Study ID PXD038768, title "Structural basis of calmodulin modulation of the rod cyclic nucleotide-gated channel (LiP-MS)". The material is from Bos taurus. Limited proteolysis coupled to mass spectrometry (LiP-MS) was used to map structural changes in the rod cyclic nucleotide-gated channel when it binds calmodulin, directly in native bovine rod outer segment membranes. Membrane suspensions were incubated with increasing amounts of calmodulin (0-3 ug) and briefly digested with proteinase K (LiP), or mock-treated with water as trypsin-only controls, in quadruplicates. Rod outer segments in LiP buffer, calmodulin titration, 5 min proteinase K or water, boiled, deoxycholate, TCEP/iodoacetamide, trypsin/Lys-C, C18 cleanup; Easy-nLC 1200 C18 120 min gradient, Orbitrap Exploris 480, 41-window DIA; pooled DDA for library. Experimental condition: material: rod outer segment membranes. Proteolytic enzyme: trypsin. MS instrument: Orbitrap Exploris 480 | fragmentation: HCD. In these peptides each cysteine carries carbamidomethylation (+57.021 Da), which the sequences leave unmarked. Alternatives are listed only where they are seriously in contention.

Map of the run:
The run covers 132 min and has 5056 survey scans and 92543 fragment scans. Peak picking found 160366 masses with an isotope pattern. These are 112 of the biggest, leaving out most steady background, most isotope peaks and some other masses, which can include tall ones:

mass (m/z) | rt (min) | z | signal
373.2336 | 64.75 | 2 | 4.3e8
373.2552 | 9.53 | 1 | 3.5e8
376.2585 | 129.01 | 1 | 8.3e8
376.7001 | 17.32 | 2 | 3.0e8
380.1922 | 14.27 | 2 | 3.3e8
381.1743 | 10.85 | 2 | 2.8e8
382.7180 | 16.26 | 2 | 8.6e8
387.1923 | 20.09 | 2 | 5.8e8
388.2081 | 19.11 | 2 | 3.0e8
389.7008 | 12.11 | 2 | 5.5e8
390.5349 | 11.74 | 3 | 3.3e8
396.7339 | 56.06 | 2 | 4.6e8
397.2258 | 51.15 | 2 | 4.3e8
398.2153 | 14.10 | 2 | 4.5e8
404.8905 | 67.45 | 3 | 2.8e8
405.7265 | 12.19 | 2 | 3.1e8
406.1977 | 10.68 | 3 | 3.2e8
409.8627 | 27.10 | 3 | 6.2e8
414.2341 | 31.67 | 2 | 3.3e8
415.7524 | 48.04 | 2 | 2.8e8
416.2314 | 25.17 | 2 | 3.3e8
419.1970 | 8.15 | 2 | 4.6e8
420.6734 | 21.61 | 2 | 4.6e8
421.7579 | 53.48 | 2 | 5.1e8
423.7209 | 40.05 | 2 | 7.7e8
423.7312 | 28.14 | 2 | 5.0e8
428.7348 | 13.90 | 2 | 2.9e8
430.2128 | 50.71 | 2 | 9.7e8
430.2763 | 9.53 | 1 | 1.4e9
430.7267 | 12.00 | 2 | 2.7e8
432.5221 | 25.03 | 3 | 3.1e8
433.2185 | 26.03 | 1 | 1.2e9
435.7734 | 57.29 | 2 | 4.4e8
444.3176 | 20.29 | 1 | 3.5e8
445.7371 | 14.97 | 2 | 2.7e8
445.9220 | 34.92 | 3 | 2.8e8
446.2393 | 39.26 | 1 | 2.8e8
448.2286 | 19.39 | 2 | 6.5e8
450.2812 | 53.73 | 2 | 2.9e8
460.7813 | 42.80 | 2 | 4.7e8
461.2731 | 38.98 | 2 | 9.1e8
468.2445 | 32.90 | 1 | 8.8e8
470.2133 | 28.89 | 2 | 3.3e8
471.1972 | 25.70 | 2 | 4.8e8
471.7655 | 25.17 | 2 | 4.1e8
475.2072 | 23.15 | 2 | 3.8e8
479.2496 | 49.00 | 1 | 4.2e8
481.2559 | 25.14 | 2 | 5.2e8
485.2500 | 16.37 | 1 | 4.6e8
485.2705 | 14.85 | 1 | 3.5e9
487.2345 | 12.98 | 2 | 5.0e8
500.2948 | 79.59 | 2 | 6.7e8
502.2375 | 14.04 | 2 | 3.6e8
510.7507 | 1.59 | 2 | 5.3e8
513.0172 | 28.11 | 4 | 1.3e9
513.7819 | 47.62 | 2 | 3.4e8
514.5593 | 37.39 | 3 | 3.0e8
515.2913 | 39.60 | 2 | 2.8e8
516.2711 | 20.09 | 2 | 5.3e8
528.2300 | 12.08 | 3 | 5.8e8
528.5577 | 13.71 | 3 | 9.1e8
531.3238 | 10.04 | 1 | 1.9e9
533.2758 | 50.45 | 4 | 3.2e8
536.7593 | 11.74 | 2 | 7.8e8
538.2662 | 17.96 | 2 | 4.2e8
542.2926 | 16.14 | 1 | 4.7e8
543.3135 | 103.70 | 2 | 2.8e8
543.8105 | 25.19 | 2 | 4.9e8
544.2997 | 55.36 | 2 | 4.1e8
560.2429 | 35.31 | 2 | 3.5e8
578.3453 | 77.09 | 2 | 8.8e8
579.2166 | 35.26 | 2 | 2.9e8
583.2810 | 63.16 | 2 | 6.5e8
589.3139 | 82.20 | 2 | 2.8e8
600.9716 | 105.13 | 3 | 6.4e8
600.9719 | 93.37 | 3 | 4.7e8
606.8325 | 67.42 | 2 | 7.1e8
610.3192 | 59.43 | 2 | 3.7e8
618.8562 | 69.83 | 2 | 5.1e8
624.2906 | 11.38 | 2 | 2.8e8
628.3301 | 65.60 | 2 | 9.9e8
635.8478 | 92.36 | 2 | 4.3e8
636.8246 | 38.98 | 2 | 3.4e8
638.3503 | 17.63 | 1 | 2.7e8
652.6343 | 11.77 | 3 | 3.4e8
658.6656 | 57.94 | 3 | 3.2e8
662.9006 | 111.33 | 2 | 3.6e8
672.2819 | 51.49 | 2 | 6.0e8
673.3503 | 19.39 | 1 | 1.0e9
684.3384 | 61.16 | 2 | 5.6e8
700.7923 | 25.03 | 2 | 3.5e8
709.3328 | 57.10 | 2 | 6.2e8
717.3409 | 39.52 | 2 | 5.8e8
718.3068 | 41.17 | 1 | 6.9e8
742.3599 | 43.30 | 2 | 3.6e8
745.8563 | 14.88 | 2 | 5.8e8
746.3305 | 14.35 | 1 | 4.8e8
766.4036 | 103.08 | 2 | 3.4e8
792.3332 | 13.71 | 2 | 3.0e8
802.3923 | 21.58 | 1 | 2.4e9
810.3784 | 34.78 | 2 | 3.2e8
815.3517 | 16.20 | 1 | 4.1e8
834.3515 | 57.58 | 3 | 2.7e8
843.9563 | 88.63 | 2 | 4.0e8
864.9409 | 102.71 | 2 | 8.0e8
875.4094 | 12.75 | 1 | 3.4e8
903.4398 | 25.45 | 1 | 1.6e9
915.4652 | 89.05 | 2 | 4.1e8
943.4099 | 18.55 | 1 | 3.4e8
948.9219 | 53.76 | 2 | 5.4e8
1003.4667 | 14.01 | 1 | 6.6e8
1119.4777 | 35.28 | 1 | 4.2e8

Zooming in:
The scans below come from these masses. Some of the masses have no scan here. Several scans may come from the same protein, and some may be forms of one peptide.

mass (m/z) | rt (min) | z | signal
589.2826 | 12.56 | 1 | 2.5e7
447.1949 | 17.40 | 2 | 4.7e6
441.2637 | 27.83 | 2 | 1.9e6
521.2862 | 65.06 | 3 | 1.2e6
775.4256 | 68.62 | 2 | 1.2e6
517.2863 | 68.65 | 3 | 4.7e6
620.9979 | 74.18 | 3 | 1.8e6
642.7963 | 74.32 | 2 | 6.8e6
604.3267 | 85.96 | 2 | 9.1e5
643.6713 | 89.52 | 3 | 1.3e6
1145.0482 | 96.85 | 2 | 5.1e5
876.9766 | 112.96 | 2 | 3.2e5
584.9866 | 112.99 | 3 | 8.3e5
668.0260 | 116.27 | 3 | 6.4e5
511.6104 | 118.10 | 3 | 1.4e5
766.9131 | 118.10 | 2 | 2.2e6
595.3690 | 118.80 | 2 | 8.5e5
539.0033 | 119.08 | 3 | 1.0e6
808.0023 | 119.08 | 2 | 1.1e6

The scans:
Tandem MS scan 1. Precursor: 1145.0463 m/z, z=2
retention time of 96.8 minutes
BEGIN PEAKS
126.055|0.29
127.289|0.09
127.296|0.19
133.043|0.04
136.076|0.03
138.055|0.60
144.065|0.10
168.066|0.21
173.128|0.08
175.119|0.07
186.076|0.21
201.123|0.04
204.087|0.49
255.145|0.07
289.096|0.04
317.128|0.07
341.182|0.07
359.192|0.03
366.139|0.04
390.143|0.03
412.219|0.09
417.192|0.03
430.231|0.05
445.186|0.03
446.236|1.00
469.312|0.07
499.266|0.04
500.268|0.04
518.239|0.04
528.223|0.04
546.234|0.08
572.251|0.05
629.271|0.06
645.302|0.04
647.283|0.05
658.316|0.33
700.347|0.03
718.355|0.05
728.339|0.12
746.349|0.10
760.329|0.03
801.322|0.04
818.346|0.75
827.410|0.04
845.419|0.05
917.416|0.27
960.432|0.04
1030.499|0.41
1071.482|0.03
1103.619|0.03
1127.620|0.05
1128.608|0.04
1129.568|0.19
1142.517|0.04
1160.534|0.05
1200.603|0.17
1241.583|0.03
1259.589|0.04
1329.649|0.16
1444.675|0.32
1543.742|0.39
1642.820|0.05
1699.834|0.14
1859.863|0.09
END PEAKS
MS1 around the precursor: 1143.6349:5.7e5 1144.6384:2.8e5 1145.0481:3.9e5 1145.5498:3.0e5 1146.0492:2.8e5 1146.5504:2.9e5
Suggested sequence: SLTGACGVVDEAVLVCPDPSSR [0.99]
Peaks accounted for: y4 at 446.236, y7 at 818.346, y9 at 1030.499, y14 at 1543.742, y6 at 658.316, y13 at 1444.675, y8 at 917.416, y10 at 1129.568, y11 at 1200.603, y12 at 1329.649, y16 at 1699.834, b8-H2O at 728.339, b8 at 746.349, b5-H2O at 412.219, y17 at 1859.863, a2 at 173.128, y1 at 175.119, b4-H2O at 341.182, internal CGV at 317.128, b7-H2O at 629.271, b5 at 430.231, b6-H2O at 572.251, b12 at 1160.534, a8 at 718.355, b7 at 647.283, y15 at 1642.820, b9 at 845.419, b12-H2O at 1142.517, b2 at 201.123, b9-H2O at 827.410, y7-NH3 at 801.322, C(cam) immonium at 133.043, b13 at 1259.589, internal GAC at 289.096, b4 at 359.192, internal TGAC at 390.143, b11-H2O at 1071.482, b13-H2O at 1241.583

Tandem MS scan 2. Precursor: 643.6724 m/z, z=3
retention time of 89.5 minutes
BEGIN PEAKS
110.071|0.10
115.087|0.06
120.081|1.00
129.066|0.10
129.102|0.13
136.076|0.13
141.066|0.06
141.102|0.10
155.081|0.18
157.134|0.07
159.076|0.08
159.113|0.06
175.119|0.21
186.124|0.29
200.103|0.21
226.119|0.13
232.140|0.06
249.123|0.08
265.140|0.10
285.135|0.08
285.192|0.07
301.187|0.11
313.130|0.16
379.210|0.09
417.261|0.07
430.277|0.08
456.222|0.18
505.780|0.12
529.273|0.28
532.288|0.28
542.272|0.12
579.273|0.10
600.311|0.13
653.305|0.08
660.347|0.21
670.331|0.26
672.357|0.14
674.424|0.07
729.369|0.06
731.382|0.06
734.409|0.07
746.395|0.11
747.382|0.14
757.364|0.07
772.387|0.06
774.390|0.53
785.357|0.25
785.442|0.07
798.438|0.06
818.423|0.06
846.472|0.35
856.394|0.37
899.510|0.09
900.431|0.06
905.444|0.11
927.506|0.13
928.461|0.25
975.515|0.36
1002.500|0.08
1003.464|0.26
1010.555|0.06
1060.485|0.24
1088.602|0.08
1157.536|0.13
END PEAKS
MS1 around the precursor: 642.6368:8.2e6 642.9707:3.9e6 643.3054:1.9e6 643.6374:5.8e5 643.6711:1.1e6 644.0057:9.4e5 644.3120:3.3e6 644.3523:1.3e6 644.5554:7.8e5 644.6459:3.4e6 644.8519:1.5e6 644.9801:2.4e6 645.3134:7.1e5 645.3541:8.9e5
Suggested sequence: ADFQLRPVPSAFAPQER [0.99]
Peaks accounted for: F immonium at 120.081, y4 at 529.273, y1 at 175.119, y6 at 747.382, b8 at 927.506, y5 at 600.311, y8 at 905.444, y4^2 at 265.140, a8 at 899.510, a2 at 159.076, y9 at 1002.500, y13^2 at 734.409, y6-H2O at 729.369, b6 at 731.382, y7 at 818.423, y14^2 at 798.438

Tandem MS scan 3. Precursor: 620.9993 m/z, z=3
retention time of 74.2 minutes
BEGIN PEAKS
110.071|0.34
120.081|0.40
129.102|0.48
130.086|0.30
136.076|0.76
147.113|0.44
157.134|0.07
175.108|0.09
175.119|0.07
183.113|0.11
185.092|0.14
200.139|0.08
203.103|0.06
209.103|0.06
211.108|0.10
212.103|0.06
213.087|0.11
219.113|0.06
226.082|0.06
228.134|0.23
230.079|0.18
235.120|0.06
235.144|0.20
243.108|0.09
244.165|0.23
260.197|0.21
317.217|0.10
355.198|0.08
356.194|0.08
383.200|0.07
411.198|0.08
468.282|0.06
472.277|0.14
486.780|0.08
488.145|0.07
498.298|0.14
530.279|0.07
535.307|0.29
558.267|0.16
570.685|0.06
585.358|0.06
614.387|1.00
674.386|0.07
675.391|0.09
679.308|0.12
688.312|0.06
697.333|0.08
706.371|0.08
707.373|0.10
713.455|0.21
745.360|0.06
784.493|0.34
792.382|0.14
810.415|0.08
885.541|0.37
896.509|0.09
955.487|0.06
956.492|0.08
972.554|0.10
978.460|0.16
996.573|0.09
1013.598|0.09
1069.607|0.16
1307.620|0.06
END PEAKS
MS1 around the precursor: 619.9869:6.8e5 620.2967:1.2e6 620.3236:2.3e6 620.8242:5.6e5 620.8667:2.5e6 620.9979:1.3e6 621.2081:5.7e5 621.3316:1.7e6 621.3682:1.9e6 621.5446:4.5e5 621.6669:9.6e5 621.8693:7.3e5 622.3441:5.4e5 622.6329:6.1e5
Suggested sequence: TTAHFPHPPQCTLLLK [0.99]
Peaks accounted for: y1-H2O at 129.102, y1 at 147.113, F immonium at 120.081, H immonium at 110.071, y1-NH3 at 130.086, y9^2 at 535.307, y2 at 260.197, y9 at 1069.607, b5 at 558.267, b7 at 792.382, b2-H2O at 185.092, b12-H2O^2 at 679.308, y8 at 972.554, a2 at 175.108, internal PPQCTL at 697.333, b4 at 411.198, y8^2 at 486.780, a4 at 383.200, b12^2 at 688.312, b2 at 203.103

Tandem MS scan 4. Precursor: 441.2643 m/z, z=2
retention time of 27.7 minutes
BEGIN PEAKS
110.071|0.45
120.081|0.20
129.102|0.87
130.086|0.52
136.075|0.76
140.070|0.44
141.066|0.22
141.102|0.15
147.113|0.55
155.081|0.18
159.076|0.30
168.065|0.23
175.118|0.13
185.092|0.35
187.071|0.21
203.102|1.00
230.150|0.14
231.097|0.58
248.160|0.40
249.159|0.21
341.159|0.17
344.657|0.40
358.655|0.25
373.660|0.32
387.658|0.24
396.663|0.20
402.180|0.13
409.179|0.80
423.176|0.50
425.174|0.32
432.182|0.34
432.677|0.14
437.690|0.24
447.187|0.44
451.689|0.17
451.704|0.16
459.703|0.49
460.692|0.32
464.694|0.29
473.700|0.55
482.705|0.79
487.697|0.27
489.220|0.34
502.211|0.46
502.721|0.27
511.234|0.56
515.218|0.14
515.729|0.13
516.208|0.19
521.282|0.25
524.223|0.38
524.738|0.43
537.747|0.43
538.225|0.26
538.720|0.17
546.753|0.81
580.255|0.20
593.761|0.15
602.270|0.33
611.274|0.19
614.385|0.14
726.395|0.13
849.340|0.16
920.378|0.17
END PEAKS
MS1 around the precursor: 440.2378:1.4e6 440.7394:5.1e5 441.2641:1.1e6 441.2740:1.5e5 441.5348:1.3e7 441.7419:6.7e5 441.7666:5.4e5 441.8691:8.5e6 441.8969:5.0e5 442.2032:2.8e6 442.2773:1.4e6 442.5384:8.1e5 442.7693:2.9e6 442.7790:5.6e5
Suggested sequence: HGVAGVITK [0.65] / anything else [0.35]
Peaks accounted for: y1-H2O at 129.102, y1 at 147.113, y1-NH3 at 130.086, H immonium at 110.071, y2 at 248.160, b6 at 521.282, y2-H2O at 230.150

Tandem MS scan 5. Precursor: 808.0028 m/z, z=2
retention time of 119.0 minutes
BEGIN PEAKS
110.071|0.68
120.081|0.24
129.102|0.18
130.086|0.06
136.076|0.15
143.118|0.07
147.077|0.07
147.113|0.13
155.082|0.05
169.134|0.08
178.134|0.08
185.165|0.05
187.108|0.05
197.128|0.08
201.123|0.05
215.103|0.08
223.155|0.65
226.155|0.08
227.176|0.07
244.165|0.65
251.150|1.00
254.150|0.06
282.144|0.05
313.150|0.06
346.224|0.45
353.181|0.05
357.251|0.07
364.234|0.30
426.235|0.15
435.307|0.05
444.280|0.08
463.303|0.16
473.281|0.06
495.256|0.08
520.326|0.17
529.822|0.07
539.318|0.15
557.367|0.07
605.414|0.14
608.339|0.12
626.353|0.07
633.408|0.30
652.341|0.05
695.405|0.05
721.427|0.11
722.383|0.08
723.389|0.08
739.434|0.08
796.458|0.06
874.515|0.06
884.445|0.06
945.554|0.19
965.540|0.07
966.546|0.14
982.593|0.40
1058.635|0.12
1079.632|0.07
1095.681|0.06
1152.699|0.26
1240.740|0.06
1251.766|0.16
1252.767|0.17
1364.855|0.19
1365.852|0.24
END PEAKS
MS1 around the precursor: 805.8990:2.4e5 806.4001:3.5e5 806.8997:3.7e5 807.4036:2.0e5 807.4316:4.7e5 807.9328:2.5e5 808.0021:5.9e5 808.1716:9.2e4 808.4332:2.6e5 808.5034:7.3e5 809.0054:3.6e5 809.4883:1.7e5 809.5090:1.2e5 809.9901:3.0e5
Suggested sequence: HLLVGLPSGAILSLPK [0.99]
Peaks accounted for: b2 at 251.150, H immonium at 110.071, y2 at 244.165, a2 at 223.155, b3-H2O at 346.224, y10 at 982.593, b6 at 633.408, b3 at 364.234, y12 at 1152.699, y14 isotope at 1365.852, b10 at 945.554, y14 at 1364.855, y1-H2O at 129.102, y13 isotope at 1252.767, b5 at 520.326, b4 at 463.303, y13 at 1251.766, internal PSGAI at 426.235, internal PSGAIL at 539.318, a6 at 605.414, y1 at 147.113, b11 at 1058.635, y2-H2O at 226.155, y4 at 444.280, internal LL at 227.176, y5 at 557.367, b11^2 at 529.822, y3 at 357.251, y11 at 1095.681, b13-H2O at 1240.740, internal PSGA at 313.150, y1-NH3 at 130.086, b10^2 at 473.281, b9 at 874.515, a4 at 435.307, internal LS at 201.123

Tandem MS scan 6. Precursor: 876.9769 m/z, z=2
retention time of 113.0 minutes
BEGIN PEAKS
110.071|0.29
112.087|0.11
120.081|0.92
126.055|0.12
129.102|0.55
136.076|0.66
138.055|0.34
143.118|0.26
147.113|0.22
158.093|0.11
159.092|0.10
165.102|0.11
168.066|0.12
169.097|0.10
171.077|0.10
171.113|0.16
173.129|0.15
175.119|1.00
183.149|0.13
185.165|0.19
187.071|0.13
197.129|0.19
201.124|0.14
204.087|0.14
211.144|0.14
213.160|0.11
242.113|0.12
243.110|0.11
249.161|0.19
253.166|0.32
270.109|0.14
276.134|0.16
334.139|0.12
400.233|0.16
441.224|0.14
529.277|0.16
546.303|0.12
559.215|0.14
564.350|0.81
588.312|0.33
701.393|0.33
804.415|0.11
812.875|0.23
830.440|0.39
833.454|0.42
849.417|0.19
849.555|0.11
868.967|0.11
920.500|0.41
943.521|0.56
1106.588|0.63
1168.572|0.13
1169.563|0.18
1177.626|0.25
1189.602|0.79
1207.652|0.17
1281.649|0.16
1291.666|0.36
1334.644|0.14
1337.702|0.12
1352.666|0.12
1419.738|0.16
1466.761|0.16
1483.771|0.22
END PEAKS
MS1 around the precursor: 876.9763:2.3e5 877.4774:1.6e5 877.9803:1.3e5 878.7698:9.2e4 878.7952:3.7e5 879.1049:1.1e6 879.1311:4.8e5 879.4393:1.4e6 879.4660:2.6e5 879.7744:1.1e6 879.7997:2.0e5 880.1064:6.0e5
Suggested sequence: LRFEVFQPGDYIIR [0.90]
Peaks accounted for: y1 at 175.119, F immonium at 120.081, y4 at 564.350, b10 at 1189.602, Y immonium at 136.076, y7 at 833.454, b7 at 920.500, b2-NH3 at 253.166, y12 at 1483.771, y10 at 1207.652, b4-NH3 at 529.277, internal FQ at 276.134, b3-NH3 at 400.233, b11-H2O at 1334.644, internal PGD at 270.109, b4 at 546.303, b11 at 1352.666, y1-NH3 at 158.093, R-NH3 immonium at 112.087
Probably co-isolated: DAFQNAYLELGGLGER/2 at m/z 876.93, with b2 at 187.071, b3 at 334.139, y6 at 588.312, y7 at 701.393, y8 at 830.440, y9 at 943.521, y10 at 1106.588, y11 at 1177.626, y12 at 1291.666

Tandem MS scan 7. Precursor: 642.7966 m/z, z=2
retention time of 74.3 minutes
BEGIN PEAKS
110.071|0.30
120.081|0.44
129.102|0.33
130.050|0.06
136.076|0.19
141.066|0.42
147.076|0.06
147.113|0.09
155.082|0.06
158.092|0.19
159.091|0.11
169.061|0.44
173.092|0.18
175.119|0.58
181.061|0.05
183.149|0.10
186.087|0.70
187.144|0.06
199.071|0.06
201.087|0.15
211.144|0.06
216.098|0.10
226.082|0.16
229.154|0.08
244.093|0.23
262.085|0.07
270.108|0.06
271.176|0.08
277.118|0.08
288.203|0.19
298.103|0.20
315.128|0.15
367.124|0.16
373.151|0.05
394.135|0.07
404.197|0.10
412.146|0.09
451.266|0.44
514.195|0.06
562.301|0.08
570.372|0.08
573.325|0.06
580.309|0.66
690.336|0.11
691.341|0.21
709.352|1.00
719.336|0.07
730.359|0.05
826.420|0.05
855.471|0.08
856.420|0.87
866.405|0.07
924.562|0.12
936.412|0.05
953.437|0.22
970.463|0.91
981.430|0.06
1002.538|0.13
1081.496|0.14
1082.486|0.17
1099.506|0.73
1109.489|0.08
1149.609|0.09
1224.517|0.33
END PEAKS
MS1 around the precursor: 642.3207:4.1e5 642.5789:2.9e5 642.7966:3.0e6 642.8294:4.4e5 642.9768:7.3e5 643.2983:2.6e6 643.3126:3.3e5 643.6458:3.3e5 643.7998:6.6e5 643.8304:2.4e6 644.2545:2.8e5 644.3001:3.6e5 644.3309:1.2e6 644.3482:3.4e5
Suggested sequence: AQDFNEEYLR [0.75] / ADQFNEEYLR [0.10] / AQDNFEEYLR [0.10]
These differ by one swap of neighbours.
Peaks accounted for (first sequence): y5 at 709.352, y7 at 970.463, y4 at 580.309, y1 at 175.119, y3 at 451.266, F immonium at 120.081, internal QD at 244.093, y7-NH3 at 953.437, y5-H2O at 691.341, b3-NH3 at 298.103, y1-NH3 at 158.092, Y immonium at 136.076, y2 at 288.203, b3 at 315.128, internal QD-CO at 216.098, y4-H2O at 562.301, y2-NH3 at 271.176

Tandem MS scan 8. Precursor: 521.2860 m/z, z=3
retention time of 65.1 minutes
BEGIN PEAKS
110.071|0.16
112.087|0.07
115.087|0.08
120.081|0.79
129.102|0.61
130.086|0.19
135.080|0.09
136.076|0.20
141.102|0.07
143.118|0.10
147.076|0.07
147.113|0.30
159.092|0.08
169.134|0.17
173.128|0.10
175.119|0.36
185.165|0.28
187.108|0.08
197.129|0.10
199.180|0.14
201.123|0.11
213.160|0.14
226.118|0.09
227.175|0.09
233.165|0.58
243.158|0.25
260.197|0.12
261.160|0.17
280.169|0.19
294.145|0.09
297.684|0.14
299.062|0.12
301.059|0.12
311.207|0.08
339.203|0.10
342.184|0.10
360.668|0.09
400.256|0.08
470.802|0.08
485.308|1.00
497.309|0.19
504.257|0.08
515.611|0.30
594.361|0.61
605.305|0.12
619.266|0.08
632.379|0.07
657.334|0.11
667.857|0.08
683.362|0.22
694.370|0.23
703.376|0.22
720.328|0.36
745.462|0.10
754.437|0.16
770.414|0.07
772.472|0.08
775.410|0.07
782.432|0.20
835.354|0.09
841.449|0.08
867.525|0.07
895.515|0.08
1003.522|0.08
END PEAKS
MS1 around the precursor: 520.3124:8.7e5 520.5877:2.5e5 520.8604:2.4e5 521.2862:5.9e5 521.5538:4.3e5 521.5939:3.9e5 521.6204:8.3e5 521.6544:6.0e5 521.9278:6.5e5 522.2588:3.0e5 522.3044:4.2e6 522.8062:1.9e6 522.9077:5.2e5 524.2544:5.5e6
Suggested sequence: RAFETVALDRLDR [0.50] / RAFETVAIDRLDR [0.50]
The I/L forms fit the peaks equally well.
Peaks accounted for (first sequence): F immonium at 120.081, y1 at 175.119, precursor-NH3^3 at 515.611, b12^2 at 694.370, y12^2 at 703.376, y4^2 at 280.169, b5 at 605.305, y5-NH3 at 657.334, b9 at 1003.522, y11^2 at 667.857, y7-NH3 at 841.449, b4 at 504.257, b7 at 775.410, R-NH3 immonium at 112.087, y6-NH3 at 770.414

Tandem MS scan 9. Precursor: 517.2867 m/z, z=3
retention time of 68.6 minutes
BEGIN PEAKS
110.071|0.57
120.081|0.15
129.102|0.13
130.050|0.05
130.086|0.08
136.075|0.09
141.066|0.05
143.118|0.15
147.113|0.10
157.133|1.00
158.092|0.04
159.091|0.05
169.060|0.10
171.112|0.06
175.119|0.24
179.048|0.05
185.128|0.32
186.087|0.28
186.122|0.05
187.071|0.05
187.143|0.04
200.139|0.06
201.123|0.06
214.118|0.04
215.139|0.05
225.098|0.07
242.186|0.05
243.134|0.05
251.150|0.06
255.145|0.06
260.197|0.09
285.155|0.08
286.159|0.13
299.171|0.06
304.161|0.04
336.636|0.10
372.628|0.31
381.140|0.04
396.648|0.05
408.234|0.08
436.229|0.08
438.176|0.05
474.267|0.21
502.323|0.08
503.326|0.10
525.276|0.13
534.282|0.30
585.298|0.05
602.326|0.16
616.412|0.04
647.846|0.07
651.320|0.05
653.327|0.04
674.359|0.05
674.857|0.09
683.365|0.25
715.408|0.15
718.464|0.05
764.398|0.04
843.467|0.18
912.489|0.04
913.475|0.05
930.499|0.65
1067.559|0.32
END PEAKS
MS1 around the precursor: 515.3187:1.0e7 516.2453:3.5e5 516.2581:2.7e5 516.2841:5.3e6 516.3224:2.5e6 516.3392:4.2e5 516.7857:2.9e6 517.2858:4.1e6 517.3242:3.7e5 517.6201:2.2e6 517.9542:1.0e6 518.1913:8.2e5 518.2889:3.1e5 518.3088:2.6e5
Suggested sequence: ALANIHSQLQGLER [0.99]
Peaks accounted for: a2 at 157.133, y8 at 930.499, H immonium at 110.071, y9 at 1067.559, b2 at 185.128, y9^2 at 534.282, internal AN at 186.087, y12^2 at 683.365, y1 at 175.119, y4 at 474.267, y7 at 843.467, y5 at 602.326, internal GL-CO at 143.118, y6 at 715.408, y9-H2O^2 at 525.276, y12-NH3^2 at 674.857, internal ANIH at 436.229, y11^2 at 647.846, internal HS at 225.098, internal IH at 251.150, internal LAN at 299.171, internal GL at 171.112, y5-NH3 at 585.298, y8-NH3 at 913.475, internal LE-CO at 215.139, y12-H2O^2 at 674.359, internal LE at 243.134, y2 at 304.161, y1-NH3 at 158.092, y8-H2O at 912.489

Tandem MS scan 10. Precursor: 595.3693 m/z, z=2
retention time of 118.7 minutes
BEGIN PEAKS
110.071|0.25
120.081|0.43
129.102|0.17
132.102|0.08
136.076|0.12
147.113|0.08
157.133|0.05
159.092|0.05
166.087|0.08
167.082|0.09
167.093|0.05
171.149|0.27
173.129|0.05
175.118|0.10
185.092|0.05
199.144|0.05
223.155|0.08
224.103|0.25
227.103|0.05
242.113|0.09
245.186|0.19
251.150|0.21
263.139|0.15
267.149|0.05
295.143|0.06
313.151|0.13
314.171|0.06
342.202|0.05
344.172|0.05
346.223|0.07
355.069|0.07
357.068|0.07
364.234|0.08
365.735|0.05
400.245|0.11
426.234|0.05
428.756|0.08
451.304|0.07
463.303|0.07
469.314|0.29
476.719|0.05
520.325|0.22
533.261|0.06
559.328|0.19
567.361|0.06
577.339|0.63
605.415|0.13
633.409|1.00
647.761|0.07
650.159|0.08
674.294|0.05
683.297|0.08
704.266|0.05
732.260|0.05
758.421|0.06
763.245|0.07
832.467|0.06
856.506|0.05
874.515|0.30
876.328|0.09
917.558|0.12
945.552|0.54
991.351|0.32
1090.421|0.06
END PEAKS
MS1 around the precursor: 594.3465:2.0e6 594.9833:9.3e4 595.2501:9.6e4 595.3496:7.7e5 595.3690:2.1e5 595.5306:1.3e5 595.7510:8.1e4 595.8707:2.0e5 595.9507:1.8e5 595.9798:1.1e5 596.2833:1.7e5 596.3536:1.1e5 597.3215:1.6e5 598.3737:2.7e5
Compared with scan 5, the neutral mass is about 425.27 Da lighter. Shared peaks include scan 5's b2, b3, b4, b5, b6, b9 and b10. Moved by the same mass: scan 5's y5 to 132.102 (y1 here).
Suggested sequence: HLLVGLPSGAIL [0.99]
Peaks accounted for: b6 at 633.409, b10 at 945.552, b9 at 874.515, H immonium at 110.071, internal PSG-H2O at 224.103, b5 at 520.325, b2 at 251.150, y2 at 245.186, a6 at 605.415, internal PSGA at 313.151, a10 at 917.558, b8-H2O^2 at 400.245, internal PSG at 242.113, y1 at 132.102, b9-H2O^2 at 428.756, a2 at 223.155, b3 at 364.234, b4 at 463.303, b3-H2O at 346.223, internal PSGAI at 426.234, b7^2 at 365.735, b9-H2O at 856.506

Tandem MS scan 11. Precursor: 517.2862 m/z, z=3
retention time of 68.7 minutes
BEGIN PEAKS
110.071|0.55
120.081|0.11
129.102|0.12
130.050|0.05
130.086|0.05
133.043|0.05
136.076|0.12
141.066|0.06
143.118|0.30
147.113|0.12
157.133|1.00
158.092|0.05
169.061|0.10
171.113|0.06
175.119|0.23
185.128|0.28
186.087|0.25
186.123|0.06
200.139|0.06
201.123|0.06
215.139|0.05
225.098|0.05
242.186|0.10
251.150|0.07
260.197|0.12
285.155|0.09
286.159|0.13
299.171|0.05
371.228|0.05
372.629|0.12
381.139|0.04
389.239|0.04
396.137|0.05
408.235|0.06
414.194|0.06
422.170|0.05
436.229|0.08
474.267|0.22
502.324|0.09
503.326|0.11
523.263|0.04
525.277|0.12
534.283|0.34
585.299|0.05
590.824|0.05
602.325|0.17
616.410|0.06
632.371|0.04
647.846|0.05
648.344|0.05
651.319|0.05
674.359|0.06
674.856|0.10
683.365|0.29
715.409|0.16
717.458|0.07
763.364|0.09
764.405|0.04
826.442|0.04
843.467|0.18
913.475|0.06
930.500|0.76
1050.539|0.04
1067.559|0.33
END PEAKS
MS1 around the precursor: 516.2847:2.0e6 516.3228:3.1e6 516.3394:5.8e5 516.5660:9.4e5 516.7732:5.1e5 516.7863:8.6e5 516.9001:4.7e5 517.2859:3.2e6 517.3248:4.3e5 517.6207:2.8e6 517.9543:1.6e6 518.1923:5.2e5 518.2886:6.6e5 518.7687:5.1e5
The same precursor as scan 9 and at about the same time. Shared peaks include scan 9's y5, y6, y7, y8, y9, y9^2, y11^2 and y12^2.
Suggested sequence: ALANIHSQLQGLER [0.99]
Peaks accounted for: a2 at 157.133, y8 at 930.500, H immonium at 110.071, y9^2 at 534.283, y9 at 1067.559, internal GL-CO at 143.118, y12^2 at 683.365, b2 at 185.128, internal AN at 186.087, y1 at 175.119, y4 at 474.267, y7 at 843.467, y5 at 602.325, y6 at 715.409, y9-H2O^2 at 525.277, y12-NH3^2 at 674.856, internal ANIH at 436.229, internal IH at 251.150, y8-NH3 at 913.475, internal GL at 171.113, y12-H2O^2 at 674.359, y1-NH3 at 158.092, internal LAN at 299.171, y11^2 isotope at 648.344, y5-NH3 at 585.299, y10^2 at 590.824, internal HS at 225.098, y11^2 at 647.846, y7-NH3 at 826.442, y9-NH3 at 1050.539

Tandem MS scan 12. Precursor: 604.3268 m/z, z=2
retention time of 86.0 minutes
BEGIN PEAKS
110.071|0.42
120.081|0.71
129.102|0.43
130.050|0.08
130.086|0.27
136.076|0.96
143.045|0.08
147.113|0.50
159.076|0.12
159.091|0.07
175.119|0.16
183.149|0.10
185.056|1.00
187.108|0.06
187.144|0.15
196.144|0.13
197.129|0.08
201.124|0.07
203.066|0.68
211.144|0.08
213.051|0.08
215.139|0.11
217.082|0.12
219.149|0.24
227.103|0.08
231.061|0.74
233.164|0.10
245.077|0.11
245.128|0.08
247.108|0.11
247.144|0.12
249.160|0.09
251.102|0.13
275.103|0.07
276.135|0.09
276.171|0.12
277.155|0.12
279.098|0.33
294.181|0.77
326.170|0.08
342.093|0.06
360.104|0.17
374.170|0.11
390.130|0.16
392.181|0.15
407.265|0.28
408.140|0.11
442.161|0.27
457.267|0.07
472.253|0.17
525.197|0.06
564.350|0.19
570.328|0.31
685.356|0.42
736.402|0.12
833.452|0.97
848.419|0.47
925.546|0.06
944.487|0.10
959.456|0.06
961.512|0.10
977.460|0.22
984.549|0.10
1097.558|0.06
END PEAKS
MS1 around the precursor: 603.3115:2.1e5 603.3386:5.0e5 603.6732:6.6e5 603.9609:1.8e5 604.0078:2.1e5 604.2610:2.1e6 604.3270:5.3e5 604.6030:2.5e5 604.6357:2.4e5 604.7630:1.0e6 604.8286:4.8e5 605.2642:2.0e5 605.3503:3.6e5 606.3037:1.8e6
Relative to scan 6, this peptide measures about 545.30 Da lighter. The peaks in common include scan 6's y1, y4 and y7.
Suggested sequence: VFQPGDYIIR [0.99]
Peaks accounted for: y7 at 833.452, Y immonium at 136.076, F immonium at 120.081, a2 at 219.149, y4 at 564.350, b4 at 472.253, y1 at 175.119, internal DYI at 392.181, y6 at 736.402, b2 at 247.144, y8-NH3 at 944.487, y8 at 961.512

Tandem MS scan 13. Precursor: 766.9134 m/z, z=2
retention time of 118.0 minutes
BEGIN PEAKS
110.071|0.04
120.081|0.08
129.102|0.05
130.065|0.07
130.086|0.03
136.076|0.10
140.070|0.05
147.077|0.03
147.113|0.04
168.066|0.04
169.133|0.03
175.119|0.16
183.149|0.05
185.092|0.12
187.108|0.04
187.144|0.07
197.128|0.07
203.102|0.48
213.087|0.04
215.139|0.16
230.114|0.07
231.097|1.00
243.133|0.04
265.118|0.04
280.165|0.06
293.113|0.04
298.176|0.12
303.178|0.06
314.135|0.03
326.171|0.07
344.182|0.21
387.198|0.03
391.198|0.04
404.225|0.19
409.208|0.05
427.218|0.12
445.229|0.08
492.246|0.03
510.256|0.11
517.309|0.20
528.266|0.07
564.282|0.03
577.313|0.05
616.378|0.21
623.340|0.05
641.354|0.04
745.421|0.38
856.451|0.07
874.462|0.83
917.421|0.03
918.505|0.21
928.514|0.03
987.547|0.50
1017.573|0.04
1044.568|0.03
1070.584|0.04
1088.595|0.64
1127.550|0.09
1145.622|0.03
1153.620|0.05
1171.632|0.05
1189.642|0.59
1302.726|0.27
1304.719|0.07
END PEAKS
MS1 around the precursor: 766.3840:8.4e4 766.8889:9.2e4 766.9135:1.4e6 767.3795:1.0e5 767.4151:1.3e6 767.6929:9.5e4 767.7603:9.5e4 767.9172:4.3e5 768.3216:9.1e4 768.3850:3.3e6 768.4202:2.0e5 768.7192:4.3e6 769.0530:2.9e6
Suggested sequence: TELTTLEEVLTQR [0.99]
Peaks accounted for: b2 at 231.097, y7 at 874.462, y9 at 1088.595, y10 at 1189.642, y8 at 987.547, a2 at 203.102, y6 at 745.421, y11 at 1302.726, b3 at 344.182, y5 at 616.378, y4 at 517.309, y3 at 404.225, internal LT at 215.139, y1 at 175.119, b4-H2O at 427.218, b4 at 445.229, b3-H2O at 326.171, b5-H2O at 528.266, internal LT-H2O at 197.128, internal LT-CO at 187.144, internal TQ at 230.114, y7-H2O at 856.451, y2 at 303.178, y10-H2O at 1171.632, b6-H2O at 641.354, internal EL at 243.133, y9-H2O at 1070.584, b2-H2O at 213.087, y3-NH3 at 387.198

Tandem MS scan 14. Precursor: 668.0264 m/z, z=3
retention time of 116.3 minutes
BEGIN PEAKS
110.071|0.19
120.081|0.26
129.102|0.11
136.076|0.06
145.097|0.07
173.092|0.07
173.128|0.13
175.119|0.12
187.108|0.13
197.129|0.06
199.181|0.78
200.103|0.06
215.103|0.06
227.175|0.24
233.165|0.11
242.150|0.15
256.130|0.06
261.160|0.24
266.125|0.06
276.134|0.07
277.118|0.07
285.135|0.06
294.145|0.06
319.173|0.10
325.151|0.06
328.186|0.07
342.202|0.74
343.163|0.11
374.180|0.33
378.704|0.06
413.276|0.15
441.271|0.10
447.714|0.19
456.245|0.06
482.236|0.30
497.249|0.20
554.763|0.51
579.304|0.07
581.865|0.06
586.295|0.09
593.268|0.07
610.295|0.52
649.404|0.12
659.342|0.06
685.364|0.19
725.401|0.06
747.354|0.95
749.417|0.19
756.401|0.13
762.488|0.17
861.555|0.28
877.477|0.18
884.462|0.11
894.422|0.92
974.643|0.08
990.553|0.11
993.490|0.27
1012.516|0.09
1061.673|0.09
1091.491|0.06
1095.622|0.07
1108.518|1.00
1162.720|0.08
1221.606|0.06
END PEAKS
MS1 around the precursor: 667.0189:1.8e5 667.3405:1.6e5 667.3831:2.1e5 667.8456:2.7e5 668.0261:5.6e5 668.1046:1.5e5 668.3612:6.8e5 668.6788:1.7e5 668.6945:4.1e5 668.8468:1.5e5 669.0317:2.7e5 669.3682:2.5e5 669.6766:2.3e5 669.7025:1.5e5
Suggested sequence: RQAETVAQQLQGLAFWR [0.90]
Peaks accounted for: F immonium at 120.081, y6 at 749.417, b6 at 685.364, y7 at 877.477, b7 at 756.401, y1 at 175.119, y8 at 990.553, b8 at 884.462, b9 at 1012.516, b5 at 586.295, y4 at 579.304, b5-NH3^2 at 285.135, b7^2 at 378.704

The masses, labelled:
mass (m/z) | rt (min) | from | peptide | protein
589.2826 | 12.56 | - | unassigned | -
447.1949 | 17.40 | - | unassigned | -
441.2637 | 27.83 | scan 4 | HGVAGVITK (uncertain) | HCN1, if the peptide is right
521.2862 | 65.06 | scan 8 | RAFETVALDRLDR (I or L uncertain) | HCN1
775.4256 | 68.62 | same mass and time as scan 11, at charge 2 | ALANIHSQLQGLER | TTYH1
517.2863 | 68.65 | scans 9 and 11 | ALANIHSQLQGLER | TTYH1
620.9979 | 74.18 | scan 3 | TTAHFPHPPQCTLLLK | EMC1
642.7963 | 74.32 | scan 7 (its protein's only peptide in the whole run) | AQDFNEEYLR (uncertain) | DOCK8, if the peptide is right (rests on one peptide)
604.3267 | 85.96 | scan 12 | VFQPGDYIIR | HCN1
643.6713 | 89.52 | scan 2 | ADFQLRPVPSAFAPQER | TTYH1
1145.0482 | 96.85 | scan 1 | SLTGACGVVDEAVLVCPDPSSR | EMC1
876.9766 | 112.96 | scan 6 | LRFEVFQPGDYIIR | HCN1
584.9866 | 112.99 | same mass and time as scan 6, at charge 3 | LRFEVFQPGDYIIR | HCN1
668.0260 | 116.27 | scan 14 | RQAETVAQQLQGLAFWR | TTYH1
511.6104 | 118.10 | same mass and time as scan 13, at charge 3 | TELTTLEEVLTQR | TTYH1
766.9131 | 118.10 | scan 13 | TELTTLEEVLTQR | TTYH1
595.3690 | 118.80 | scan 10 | HLLVGLPSGAIL | EMC1
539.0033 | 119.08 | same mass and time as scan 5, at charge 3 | HLLVGLPSGAILSLPK | EMC1
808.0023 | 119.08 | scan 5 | HLLVGLPSGAILSLPK | EMC1

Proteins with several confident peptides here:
- Scans 1, 3, 5 and 10: 4 peptides of ER membrane protein complex subunit 1 (EMC1, A0A3Q1M901). These scans cover residues 263-284, 620-635 and 903-918 of its 1036 residues.
- Scans 2, 9, 11, 13 and 14: 4 peptides of Protein tweety homolog 1 (TTYH1, Q2KJ98). These scans cover residues 22-38, 153-165, 177-193 and 321-334 of its 450 residues.
- Scans 6, 8 and 12: 3 peptides of Hyperpolarization activated cyclic nucleotide gated potassium channel 1 (HCN1, E1BM97). These scans cover residues 485-498 and 575-587 of its 877 residues. Scan 4 may belong here too.